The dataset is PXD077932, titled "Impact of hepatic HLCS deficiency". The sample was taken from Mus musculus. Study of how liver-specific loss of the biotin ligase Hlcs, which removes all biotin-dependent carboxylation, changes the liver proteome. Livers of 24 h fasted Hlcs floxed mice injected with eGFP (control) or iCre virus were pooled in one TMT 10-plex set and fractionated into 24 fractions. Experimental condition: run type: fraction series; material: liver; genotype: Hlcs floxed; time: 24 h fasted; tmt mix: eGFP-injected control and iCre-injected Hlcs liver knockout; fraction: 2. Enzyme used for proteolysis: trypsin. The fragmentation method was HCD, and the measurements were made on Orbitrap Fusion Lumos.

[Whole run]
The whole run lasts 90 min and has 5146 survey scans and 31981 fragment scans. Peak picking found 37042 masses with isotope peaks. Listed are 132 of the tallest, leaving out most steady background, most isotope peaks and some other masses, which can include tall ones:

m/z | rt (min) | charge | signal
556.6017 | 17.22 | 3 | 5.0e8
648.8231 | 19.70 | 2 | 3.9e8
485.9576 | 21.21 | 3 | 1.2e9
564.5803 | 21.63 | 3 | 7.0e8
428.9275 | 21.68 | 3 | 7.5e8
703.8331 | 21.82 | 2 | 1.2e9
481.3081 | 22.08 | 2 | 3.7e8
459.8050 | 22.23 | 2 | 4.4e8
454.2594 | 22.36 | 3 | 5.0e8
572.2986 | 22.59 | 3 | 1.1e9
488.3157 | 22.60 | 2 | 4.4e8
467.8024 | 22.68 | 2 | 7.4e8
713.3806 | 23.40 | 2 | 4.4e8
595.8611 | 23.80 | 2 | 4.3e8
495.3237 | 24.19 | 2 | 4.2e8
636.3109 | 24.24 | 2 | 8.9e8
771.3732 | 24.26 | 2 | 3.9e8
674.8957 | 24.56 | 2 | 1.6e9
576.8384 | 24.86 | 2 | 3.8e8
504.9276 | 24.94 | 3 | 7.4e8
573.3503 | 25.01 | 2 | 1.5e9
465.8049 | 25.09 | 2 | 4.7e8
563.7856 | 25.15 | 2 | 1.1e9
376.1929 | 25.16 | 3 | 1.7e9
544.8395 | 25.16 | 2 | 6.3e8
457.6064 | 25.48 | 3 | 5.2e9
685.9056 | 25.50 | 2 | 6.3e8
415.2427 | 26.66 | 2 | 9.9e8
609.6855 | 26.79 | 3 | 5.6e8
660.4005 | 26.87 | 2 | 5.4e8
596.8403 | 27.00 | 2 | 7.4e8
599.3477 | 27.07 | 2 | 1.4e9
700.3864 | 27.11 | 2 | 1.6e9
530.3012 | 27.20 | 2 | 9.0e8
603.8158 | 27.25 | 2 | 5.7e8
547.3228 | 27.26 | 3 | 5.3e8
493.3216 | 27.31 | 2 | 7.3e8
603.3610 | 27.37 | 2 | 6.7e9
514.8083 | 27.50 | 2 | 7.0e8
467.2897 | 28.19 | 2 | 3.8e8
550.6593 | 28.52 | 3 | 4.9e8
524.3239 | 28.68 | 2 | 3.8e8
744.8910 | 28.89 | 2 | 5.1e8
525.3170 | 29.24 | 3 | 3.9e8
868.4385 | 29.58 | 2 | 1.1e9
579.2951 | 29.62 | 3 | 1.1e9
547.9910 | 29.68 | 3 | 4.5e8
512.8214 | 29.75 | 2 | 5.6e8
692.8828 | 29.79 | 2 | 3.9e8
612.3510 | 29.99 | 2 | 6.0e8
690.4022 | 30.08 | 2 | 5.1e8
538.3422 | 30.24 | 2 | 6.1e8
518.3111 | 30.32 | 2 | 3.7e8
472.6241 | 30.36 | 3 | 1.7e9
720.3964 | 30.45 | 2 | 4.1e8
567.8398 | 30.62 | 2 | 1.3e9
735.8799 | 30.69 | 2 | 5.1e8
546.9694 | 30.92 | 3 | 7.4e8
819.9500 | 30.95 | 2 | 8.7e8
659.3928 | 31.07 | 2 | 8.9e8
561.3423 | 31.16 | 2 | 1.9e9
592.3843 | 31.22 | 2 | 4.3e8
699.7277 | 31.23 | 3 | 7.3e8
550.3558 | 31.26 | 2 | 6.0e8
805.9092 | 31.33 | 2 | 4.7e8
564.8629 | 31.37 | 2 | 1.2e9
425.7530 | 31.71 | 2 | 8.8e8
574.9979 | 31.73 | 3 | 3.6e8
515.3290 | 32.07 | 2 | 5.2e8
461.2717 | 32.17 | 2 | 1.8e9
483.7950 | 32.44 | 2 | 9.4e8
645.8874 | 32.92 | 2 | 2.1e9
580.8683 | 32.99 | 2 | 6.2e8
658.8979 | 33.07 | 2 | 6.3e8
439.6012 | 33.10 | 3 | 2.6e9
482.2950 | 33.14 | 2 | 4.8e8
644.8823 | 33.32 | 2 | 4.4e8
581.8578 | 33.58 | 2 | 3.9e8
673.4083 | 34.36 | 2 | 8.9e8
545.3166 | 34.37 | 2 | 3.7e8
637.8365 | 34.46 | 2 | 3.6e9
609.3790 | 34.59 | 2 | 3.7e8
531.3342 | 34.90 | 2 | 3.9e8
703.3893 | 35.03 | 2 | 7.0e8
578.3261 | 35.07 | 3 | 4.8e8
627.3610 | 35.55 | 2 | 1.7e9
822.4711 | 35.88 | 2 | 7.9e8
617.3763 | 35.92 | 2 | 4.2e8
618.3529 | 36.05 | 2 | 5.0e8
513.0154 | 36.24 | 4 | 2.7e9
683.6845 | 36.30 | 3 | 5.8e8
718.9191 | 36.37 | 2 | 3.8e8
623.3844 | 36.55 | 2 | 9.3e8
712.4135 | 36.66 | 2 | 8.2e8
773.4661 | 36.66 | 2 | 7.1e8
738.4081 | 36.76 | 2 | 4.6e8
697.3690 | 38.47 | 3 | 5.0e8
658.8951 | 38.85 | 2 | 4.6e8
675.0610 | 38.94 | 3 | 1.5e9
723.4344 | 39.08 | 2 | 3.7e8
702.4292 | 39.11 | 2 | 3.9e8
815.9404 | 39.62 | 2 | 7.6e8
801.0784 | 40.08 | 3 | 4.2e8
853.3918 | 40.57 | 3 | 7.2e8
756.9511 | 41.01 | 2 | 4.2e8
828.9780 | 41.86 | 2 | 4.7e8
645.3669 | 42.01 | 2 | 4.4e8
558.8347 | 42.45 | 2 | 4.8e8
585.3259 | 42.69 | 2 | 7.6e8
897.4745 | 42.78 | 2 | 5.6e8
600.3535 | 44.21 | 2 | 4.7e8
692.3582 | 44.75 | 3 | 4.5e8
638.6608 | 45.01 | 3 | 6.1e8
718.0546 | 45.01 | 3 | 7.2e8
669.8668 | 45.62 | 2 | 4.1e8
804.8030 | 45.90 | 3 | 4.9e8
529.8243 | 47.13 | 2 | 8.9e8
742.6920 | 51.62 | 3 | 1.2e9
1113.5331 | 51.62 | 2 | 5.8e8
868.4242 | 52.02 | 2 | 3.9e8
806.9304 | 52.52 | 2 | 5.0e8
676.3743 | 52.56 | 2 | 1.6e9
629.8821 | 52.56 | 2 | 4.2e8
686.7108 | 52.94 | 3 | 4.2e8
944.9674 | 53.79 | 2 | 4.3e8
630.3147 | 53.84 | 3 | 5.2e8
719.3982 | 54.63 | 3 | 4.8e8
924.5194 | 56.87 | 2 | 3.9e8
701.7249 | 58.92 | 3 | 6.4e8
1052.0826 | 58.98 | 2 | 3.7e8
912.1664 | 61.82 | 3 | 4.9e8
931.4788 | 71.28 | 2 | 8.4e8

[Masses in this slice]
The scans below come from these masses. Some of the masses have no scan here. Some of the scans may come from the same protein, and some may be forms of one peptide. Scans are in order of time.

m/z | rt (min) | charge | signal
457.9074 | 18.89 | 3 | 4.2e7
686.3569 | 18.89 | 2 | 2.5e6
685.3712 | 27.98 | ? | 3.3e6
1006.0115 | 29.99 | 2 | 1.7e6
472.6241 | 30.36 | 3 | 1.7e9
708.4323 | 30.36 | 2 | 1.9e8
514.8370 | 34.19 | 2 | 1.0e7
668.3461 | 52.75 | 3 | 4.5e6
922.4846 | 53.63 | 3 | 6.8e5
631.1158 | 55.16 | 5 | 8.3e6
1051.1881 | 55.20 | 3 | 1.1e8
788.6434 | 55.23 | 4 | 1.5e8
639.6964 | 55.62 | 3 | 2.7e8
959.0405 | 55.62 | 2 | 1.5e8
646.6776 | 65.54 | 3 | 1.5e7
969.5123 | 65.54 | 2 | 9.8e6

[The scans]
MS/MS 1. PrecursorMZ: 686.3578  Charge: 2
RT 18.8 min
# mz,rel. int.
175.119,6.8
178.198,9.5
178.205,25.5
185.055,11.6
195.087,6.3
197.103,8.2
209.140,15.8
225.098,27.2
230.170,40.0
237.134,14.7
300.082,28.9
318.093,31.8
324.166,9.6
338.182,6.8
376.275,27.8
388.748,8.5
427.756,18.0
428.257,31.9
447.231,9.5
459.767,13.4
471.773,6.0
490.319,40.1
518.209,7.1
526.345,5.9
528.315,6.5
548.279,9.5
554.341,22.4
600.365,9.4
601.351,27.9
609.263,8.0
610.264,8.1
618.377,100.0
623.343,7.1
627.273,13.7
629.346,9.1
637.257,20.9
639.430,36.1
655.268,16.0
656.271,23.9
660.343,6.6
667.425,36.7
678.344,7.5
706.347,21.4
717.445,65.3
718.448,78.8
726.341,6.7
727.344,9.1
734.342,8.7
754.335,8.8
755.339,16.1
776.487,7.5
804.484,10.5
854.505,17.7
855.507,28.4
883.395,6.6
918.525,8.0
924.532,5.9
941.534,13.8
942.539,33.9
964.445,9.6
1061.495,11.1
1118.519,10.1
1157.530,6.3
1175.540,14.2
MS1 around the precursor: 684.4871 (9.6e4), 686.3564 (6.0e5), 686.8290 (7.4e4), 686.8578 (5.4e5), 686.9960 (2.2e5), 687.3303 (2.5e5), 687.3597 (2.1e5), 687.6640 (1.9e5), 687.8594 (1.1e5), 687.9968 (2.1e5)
Possible identities: {"DSDLSHVQNK[TMT6plex]": 0.99}
Protein: Heterogeneous nuclear ribonucleoprotein Q (Syncrip, Q7TMK9)
Peaks accounted for:
ion	m/z
b2-H2O	185.055
whole tag	230.170
b3-H2O	300.082
b3	318.093
SHV internal	324.166
LSH internal	338.182
y1	376.275
y5(2+)	427.756
y2	490.319
b5	518.209
y3-H2O	600.365
y3-NH3	601.351
y3	618.377
a6	627.273
b6-H2O	637.257
b6	655.268
y4	717.445
a7	726.341
b7	754.335
y5	854.505
y6	941.534

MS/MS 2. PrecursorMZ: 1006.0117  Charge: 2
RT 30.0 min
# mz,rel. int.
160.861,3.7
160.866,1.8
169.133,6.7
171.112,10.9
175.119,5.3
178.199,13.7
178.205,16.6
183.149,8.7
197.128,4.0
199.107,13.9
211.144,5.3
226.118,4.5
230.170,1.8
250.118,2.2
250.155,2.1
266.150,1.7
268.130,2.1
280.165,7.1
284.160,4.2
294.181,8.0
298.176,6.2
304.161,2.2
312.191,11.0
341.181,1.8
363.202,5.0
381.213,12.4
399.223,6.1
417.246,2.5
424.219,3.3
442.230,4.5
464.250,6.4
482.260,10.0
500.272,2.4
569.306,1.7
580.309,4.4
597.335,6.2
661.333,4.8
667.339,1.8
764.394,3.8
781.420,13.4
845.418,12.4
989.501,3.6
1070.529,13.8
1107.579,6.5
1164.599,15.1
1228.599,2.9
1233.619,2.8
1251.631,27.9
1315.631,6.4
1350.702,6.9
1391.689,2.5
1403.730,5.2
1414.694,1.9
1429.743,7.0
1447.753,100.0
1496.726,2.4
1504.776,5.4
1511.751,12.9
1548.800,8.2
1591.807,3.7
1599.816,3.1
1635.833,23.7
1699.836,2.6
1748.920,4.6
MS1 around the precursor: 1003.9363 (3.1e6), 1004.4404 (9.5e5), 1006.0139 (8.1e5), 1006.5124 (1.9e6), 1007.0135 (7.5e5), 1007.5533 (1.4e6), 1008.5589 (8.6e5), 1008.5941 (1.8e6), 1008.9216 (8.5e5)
Possible identities: {"TPISTPVSGTPQPSPM[Oxidation]IER": 0.95}
Protein: BAR/IMD domain-containing adapter protein 2-like 1 (Baiap2l1, Q9DBJ3)
Peaks accounted for:
ion	m/z
PV-CO internal	169.133
a2	171.112
y1	175.119
PI-CO internal	183.149
PV internal	197.128
b2	199.107
PI internal	211.144
PQ internal	226.118
PVS-H2O internal	266.150
PIS-H2O internal	280.165
PVS internal	284.160
b3-H2O	294.181
PIS internal	298.176
y2	304.161
b3	312.191
PVSG internal	341.181
b4-H2O	381.213
b4	399.223
y3	417.246
TPQP internal	424.219
PVSGT internal	442.230
b5-H2O	482.260
b5	500.272
y5-CH4SO	597.335
y5	661.333
y7-CH4SO	781.420
y7	845.418
y9	1070.529
y10-CH4SO	1107.579
y11-CH4SO	1164.599
y11	1228.599
y12-CH4SO	1251.631
y12	1315.631
y13-CH4SO	1350.702
y13	1414.694
b15-H2O	1429.743
b15	1447.753
y14	1511.751
y15-CH4SO	1548.800
y16-CH4SO	1635.833
y16	1699.836
y17-CH4SO	1748.920

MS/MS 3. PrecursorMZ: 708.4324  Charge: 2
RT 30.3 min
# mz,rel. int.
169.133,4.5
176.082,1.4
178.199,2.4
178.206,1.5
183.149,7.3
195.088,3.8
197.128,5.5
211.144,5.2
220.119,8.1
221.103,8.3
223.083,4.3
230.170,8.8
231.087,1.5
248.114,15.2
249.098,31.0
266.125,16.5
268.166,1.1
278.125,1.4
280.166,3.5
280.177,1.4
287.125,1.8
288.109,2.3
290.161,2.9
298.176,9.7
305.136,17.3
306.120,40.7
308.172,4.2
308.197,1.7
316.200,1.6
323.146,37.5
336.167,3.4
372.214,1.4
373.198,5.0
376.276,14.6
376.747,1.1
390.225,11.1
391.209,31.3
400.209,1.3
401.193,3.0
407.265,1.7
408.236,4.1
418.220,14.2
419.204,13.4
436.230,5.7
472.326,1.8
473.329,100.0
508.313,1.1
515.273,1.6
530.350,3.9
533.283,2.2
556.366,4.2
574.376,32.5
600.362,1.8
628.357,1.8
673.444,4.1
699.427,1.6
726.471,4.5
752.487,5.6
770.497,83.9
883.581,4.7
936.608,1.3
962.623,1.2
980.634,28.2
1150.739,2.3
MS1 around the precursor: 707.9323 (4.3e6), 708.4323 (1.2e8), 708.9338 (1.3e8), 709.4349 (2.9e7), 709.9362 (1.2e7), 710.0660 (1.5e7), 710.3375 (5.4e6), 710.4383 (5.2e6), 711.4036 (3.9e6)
Possible identities: {"QHGIPIPVTPK[TMT6plex]": 0.99}
Protein: Argininosuccinate synthase (Ass1, P16460)
Peaks accounted for:
ion	m/z
PV-CO internal	169.133
IP-CO internal	183.149
HG internal	195.088
PV internal	197.128
IP internal	211.144
whole tag	230.170
b2-H2O	248.114
b2-NH3	249.098
b2	266.125
GIP internal	268.166
PVT-H2O internal	280.166
PVT internal	298.176
b3-H2O	305.136
b3-NH3	306.120
HGI internal	308.172
PIP internal	308.197
b3	323.146
b7(2+)	372.214
y1	376.276
y5-H2O(2+)	376.747
PIPV internal	407.265
a4	408.236
b4-H2O	418.220
b4-NH3	419.204
b4	436.230
y2	473.329
PIPVT internal	508.313
b5-H2O	515.273
b5	533.283
y3-H2O	556.366
y3	574.376
b6-H2O	628.357
y4	673.444
p-H2O(2+)	699.427
y5-H2O	752.487
y5	770.497
y6	883.581
y7-H2O	962.623
y7	980.634
y9	1150.739

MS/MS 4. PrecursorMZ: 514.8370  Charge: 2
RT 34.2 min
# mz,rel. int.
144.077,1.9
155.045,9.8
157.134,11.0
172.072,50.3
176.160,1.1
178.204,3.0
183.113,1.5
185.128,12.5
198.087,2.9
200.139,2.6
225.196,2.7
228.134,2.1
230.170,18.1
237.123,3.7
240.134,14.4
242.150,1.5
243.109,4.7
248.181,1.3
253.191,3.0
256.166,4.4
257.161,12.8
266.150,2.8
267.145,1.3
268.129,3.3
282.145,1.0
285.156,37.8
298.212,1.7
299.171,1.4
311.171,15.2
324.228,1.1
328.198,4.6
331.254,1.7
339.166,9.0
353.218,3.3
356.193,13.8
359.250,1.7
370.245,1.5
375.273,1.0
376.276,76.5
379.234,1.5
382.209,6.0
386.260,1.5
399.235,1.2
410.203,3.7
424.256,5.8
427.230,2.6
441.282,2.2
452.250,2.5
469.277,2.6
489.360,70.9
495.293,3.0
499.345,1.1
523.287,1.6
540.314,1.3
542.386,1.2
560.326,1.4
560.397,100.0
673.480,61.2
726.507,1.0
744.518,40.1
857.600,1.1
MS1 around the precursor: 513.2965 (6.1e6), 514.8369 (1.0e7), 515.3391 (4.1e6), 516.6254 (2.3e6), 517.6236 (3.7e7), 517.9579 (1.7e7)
Possible identities: {"GNIALAIK[TMT6plex]": 0.99}
Protein: Hydroxysteroid dehydrogenase-like protein 2 (Hsdl2, Q2TPA8)
Peaks accounted for:
ion	m/z
a2	144.077
b2-NH3	155.045
IA-CO internal	157.134
b2	172.072
IA internal	185.128
NI-CO internal	200.139
NI internal	228.134
whole tag	230.170
ALA internal	256.166
a3	257.161
b3-H2O	267.145
b3-NH3	268.129
b3	285.156
IAL internal	298.212
NIA internal	299.171
a4	328.198
b4-NH3	339.166
b4	356.193
y1-NH3	359.250
y1	376.276
a5	441.282
b5-NH3	452.250
b5	469.277
y2	489.360
b6-NH3	523.287
b6	540.314
y3-H2O	542.386
y3	560.397
y4	673.480
y5	744.518
y6	857.600

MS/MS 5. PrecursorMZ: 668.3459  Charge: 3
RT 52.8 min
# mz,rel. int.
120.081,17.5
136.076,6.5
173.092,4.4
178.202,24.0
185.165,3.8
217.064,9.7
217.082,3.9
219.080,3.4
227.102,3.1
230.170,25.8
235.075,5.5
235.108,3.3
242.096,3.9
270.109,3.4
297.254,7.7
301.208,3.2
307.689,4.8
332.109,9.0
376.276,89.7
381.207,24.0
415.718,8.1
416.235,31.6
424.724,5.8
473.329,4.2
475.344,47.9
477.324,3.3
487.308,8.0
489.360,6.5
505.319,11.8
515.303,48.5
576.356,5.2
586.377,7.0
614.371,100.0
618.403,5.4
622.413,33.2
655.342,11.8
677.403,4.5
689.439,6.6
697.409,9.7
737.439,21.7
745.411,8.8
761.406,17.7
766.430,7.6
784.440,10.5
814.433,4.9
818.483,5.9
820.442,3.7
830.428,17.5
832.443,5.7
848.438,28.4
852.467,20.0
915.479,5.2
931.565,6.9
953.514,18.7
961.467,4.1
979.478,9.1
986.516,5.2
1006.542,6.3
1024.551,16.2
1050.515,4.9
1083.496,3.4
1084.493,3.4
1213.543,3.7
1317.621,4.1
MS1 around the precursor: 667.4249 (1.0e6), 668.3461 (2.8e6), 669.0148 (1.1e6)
Possible identities: {"[TMT6plex]-ADVVM[Oxidation]SMATDDFVK[TMT6plex]": 0.99}
Protein: Hydroxysteroid dehydrogenase-like protein 2 (Hsdl2, Q2TPA8)
Peaks accounted for:
ion	m/z
Imm-F	120.081
AT internal	173.092
M[Oxidation]S-H2O internal	217.064
TD internal	217.082
SM internal	219.080
whole tag	230.170
M[Oxidation]S internal	235.075
b1	301.208
TDD internal	332.109
y1	376.276
b2	416.235
y2	475.344
a3	487.308
b3	515.303
a4	586.377
b4	614.371
y3	622.413
b5-CH4SO	697.409
y4	737.439
b5	761.406
b6-CH4SO	784.440
a6	820.442
b6-H2O	830.428
b6	848.438
y5	852.467
b7-CH4SO	915.479
y6	953.514
b7-H2O	961.467
b7	979.478
b8-CH4SO	986.516
y7-H2O	1006.542
y7	1024.551
b8	1050.515
b11-CH4SO	1317.621

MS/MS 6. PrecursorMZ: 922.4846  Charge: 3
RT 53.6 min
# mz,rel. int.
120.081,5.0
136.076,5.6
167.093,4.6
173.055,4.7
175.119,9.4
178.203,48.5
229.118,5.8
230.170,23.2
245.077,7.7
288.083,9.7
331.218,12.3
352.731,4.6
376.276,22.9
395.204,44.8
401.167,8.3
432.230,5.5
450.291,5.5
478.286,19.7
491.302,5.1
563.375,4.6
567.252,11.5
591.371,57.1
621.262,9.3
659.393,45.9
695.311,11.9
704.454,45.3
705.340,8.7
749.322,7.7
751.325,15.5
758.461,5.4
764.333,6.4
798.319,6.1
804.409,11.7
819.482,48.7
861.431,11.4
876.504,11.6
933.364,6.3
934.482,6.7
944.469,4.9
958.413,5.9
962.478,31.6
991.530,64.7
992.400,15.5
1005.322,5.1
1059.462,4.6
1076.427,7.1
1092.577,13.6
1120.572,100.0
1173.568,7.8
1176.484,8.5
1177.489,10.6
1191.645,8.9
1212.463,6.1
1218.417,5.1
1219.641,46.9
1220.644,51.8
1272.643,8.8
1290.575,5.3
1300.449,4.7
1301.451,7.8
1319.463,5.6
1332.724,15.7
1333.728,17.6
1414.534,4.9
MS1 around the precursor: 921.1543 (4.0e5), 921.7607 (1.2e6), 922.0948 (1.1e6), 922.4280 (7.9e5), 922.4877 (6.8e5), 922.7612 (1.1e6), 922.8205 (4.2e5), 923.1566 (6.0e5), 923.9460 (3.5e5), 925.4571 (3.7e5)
Possible identities: {"[TMT6plex]-SDWSVGTPGGVQEITYTVPADK[TMT6plex]": 0.99}
Protein: Far upstream element (FUSE) binding protein 3 (Fubp3, Q3TIX6)
Peaks accounted for:
ion	m/z
Imm-Y	136.076
whole tag	230.170
y1	376.276
b2	432.230
y2	491.302
y4	659.393
b4	705.340
y5	758.461
b5	804.409
b6	861.431
a7	934.482
b7-H2O	944.469
b7	962.478
b10	1173.568
b11	1272.643

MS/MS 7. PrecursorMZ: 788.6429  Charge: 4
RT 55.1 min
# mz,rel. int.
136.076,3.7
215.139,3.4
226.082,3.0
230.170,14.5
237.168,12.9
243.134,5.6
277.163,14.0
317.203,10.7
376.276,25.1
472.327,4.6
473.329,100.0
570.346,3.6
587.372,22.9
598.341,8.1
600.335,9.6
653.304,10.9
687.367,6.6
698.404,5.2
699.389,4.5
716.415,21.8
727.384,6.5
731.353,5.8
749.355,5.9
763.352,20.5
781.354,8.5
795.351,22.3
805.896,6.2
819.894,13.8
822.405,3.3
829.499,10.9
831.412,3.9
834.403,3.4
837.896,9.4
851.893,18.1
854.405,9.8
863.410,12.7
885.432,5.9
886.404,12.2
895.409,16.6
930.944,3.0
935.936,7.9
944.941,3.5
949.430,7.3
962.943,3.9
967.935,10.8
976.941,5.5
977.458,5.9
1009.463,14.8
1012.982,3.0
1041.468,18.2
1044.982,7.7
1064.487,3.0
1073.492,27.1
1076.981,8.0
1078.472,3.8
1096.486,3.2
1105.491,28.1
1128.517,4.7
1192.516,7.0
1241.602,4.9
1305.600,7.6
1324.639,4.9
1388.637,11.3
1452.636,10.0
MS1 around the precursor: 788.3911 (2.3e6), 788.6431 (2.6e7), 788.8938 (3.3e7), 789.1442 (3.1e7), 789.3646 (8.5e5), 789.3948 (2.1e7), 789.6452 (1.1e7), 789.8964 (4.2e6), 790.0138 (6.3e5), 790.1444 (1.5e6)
Possible identities: {"[TMT6plex]-SPWSM[Oxidation]DENLM[Oxidation]HISYEAGILENPK[TMT6plex]": 0.99}
Protein: Argininosuccinate synthase (Ass1, P16460)
Peaks accounted for:
ion	m/z
Imm-Y	136.076
LE-CO internal	215.139
whole tag	230.170
y2(2+)	237.168
LE internal	243.134
b1	317.203
y1	376.276
y2	473.329
y3-NH3	570.346
y3	587.372
b3	600.335
b4	687.367
y4-H2O	698.404
y4-NH3	699.389
y4	716.415
b11(2+)	795.351
y19(3+)	822.405
y5	829.499
b5	834.403
b12(2+)	851.893
b6-CH4SO	885.432
b13-H2O(2+)	886.404
b13(2+)	895.409
b6	949.430
b14-H2O(2+)	967.935
b14(2+)	976.941
b15(2+)	1041.468
b16(2+)	1076.981
b7	1078.472
b17-H2O(2+)	1096.486
b17(2+)	1105.491
b8-CH4SO	1128.517
b8	1192.516
b9-CH4SO	1241.602
b9	1305.600
b22(2+)	1388.637
b10	1452.636

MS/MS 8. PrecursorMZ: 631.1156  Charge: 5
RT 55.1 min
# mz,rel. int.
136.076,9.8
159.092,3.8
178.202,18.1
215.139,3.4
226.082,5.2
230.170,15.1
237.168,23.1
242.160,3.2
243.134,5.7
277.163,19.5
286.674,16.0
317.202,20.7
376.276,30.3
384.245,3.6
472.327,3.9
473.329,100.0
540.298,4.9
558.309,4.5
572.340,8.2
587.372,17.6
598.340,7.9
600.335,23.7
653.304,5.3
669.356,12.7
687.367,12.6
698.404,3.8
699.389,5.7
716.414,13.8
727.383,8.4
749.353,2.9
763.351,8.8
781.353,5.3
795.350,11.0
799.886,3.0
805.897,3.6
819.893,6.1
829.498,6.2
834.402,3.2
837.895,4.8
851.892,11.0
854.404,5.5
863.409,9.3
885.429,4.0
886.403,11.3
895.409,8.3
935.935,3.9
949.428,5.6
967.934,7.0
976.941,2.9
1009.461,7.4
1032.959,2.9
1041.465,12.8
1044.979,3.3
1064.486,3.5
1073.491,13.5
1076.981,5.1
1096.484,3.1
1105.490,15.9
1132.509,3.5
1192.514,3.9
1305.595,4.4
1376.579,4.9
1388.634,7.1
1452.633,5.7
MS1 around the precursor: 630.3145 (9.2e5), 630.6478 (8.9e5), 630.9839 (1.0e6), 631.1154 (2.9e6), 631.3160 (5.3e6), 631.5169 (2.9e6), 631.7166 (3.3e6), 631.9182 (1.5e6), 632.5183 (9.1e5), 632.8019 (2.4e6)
Same neutral mass as scan 7, at another charge and at about the same time. Shared peaks include that scan's b17(2+), b22(2+), y1, y2, y2(2+), y3, y4 and y5.
Possible identities: {"[TMT6plex]-SPWSM[Oxidation]DENLM[Oxidation]HISYEAGILENPK[TMT6plex]": 0.99}
Protein: Argininosuccinate synthase (Ass1, P16460)
Peaks accounted for:
ion	m/z
Imm-Y	136.076
Imm-W	159.092
LE-CO internal	215.139
whole tag	230.170
y2(2+)	237.168
LE internal	243.134
b1	317.202
y1	376.276
y2	473.329
a3	572.340
y3	587.372
b3	600.335
b4-H2O	669.356
b4	687.367
y4-H2O	698.404
y4-NH3	699.389
y4	716.414
b11(2+)	795.350
y5	829.498
b5	834.402
b12(2+)	851.892
b6-CH4SO	885.429
b13-H2O(2+)	886.403
b13(2+)	895.409
b6	949.428
b14-H2O(2+)	967.934
b14(2+)	976.941
b15(2+)	1041.465
b16(2+)	1076.981
b17-H2O(2+)	1096.484
b17(2+)	1105.490
b8	1192.514
b9	1305.595
b22(2+)	1388.634
b10	1452.633

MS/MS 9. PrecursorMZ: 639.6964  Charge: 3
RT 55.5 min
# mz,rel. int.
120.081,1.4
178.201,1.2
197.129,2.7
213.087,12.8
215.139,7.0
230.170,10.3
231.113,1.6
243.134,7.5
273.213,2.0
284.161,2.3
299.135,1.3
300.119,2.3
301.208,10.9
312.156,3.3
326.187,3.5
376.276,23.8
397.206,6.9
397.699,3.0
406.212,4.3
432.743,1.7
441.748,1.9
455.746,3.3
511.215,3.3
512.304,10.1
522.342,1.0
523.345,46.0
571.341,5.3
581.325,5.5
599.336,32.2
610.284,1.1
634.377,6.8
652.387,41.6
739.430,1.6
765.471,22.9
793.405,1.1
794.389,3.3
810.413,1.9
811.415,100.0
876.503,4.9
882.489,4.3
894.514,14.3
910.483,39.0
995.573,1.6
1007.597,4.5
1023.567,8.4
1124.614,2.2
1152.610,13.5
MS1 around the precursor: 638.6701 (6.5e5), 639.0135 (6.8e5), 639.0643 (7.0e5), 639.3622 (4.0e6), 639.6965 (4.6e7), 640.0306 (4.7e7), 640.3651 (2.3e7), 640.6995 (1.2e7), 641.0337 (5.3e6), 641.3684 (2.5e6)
Possible identities: {"[TMT6plex]-APNSPDVLEIEFK[TMT6plex]": 0.99}
Protein: Argininosuccinate synthase (Ass1, P16460)
Peaks accounted for:
ion	m/z
Imm-F	120.081
PD internal	213.087
LE-CO internal	215.139
whole tag	230.170
LE internal	243.134
a1	273.213
PNS internal	299.135
SPD internal	300.119
b1	301.208
PDV internal	312.156
y1	376.276
PNSPD internal	511.215
b3	512.304
y2	523.345
a4	571.341
b4-H2O	581.325
b4	599.336
PNSPDV internal	610.284
y3-H2O	634.377
y3	652.387
y4	765.471
b6-H2O	793.405
b6-NH3	794.389
b6	811.415
y5-H2O	876.503
a7	882.489
y5	894.514
b7	910.483
a8	995.573
y6	1007.597
b8	1023.567
a9	1124.614
b9	1152.610

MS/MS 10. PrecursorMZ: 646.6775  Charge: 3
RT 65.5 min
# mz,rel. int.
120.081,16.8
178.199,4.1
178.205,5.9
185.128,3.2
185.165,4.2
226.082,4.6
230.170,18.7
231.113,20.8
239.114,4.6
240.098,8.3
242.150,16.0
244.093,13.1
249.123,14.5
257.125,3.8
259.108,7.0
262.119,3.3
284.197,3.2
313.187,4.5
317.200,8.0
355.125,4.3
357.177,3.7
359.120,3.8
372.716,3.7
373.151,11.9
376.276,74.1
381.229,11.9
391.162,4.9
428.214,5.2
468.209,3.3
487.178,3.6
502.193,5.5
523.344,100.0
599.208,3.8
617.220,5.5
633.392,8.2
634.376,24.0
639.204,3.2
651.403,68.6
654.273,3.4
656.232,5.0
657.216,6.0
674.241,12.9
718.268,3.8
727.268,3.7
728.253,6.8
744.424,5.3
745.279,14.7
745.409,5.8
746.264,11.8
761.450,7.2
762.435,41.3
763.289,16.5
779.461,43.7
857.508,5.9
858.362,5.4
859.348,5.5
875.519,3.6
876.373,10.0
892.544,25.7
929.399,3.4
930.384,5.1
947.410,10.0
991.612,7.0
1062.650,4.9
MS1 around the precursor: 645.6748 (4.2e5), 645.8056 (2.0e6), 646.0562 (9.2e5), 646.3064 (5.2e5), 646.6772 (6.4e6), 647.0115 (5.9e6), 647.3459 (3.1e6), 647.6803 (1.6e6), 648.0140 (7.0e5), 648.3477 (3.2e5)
Possible identities: {"EFNEDGALAVLQQFK[TMT6plex]": 0.99}
Protein: Heterogeneous nuclear ribonucleoprotein Q (Syncrip, Q7TMK9)
Peaks accounted for:
ion	m/z
Imm-F	120.081
AL internal	185.128
NE-H2O internal	226.082
whole tag	230.170
LQ internal	242.150
NE internal	244.093
a2	249.123
QQ internal	257.125
b2-H2O	259.108
FN internal	262.119
LAV internal	284.197
GALA internal	313.187
DGAL internal	357.177
NED internal	359.120
b3-H2O	373.151
y1	376.276
b3	391.162
b4-H2O	502.193
y2	523.344
b5-H2O	617.220
y3-H2O	633.392
y3-NH3	634.376
y3	651.403
b6-H2O	674.241
b7-H2O	745.279
b7-NH3	746.264
y4-H2O	761.450
y4-NH3	762.435
b7	763.289
y4	779.461
b8-H2O	858.362
b8-NH3	859.348
y5-NH3	875.519
b8	876.373
y5	892.544
b9-H2O	929.399
b9-NH3	930.384
b9	947.410
y6	991.612
y7	1062.650

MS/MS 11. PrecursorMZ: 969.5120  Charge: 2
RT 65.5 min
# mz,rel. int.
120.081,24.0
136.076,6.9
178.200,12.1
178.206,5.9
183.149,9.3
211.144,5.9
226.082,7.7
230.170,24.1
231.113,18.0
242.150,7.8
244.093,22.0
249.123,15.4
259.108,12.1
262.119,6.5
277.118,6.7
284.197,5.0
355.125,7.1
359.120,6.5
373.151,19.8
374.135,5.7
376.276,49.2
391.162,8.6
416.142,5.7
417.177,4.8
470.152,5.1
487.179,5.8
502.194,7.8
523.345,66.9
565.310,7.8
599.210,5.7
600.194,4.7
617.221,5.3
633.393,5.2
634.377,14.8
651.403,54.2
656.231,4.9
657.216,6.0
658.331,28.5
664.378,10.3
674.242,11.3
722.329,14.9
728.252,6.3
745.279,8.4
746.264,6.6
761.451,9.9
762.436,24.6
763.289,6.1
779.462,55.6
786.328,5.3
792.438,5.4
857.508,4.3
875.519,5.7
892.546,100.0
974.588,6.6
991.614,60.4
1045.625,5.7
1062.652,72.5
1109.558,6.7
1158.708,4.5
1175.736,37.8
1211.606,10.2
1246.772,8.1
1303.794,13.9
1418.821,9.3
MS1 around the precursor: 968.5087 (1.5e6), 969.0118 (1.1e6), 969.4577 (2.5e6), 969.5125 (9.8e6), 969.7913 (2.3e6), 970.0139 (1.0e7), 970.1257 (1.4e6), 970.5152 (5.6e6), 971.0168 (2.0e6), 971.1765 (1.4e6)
Same neutral mass as scan 10, in a different charge state and at about the same time. Recurring here: scan 10's b7, y1, y2, y3, y4, y5, y6 and y7.
Possible identities: {"EFNEDGALAVLQQFK[TMT6plex]": 0.99}
Protein: Heterogeneous nuclear ribonucleoprotein Q (Syncrip, Q7TMK9)
Peaks accounted for:
ion	m/z
Imm-F	120.081
NE-H2O internal	226.082
whole tag	230.170
LQ internal	242.150
NE internal	244.093
a2	249.123
b2-H2O	259.108
FN internal	262.119
b2	277.118
LAV internal	284.197
NED internal	359.120
b3-H2O	373.151
b3-NH3	374.135
y1	376.276
b3	391.162
NEDG internal	416.142
b4-H2O	502.194
y2	523.345
b5-H2O	617.221
y3-H2O	633.393
y3-NH3	634.377
y3	651.403
b6-H2O	674.242
b7-H2O	745.279
b7-NH3	746.264
y4-H2O	761.451
y4-NH3	762.436
b7	763.289
y4	779.462
y5-NH3	875.519
y5	892.546
y6-NH3	974.588
y6	991.614
y7-NH3	1045.625
y7	1062.652
y8-NH3	1158.708
y8	1175.736
y9	1246.772
y10	1303.794
y11	1418.821

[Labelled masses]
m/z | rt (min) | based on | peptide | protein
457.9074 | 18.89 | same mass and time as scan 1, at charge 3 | DSDLSHVQNK[TMT6plex] | Syncrip
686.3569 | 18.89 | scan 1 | DSDLSHVQNK[TMT6plex] | Syncrip
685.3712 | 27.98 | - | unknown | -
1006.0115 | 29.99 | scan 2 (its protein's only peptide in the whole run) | TPISTPVSGTPQPSPM[Oxidation]IER | Baiap2l1 (rests on one peptide)
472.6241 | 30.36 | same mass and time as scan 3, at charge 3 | QHGIPIPVTPK[TMT6plex] | Ass1
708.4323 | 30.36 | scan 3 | QHGIPIPVTPK[TMT6plex] | Ass1
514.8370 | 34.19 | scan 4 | GNIALAIK[TMT6plex] | Hsdl2
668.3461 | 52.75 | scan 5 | [TMT6plex]-ADVVM[Oxidation]SMATDDFVK[TMT6plex] | Hsdl2
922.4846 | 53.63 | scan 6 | [TMT6plex]-SDWSVGTPGGVQEITYTVPADK[TMT6plex] | Fubp3
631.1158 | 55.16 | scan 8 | [TMT6plex]-SPWSM[Oxidation]DENLM[Oxidation]HISYEAGILENPK[TMT6plex] | Ass1
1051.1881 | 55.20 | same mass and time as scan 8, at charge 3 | [TMT6plex]-SPWSM[Oxidation]DENLM[Oxidation]HISYEAGILENPK[TMT6plex] | Ass1
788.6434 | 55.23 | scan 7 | [TMT6plex]-SPWSM[Oxidation]DENLM[Oxidation]HISYEAGILENPK[TMT6plex] | Ass1
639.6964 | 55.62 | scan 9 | [TMT6plex]-APNSPDVLEIEFK[TMT6plex] | Ass1
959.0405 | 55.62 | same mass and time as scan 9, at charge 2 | [TMT6plex]-APNSPDVLEIEFK[TMT6plex] | Ass1
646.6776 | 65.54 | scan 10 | EFNEDGALAVLQQFK[TMT6plex] | Syncrip
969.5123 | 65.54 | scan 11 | EFNEDGALAVLQQFK[TMT6plex] | Syncrip

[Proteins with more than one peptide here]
- Scans 1, 10 and 11: 2 peptides of Heterogeneous nuclear ribonucleoprotein Q (Syncrip, Q7TMK9). These scans cover residues 67-91 of its 623 residues.
- Scans 3, 7, 8 and 9: 3 peptides of Argininosuccinate synthase (Ass1, P16460). These scans cover residues 166-199 and 216-228 of its 412 residues.
- Scans 4 and 5: 2 peptides of Hydroxysteroid dehydrogenase-like protein 2 (Hsdl2, Q2TPA8). These scans cover residues 437-450 and 471-478 of its 490 residues.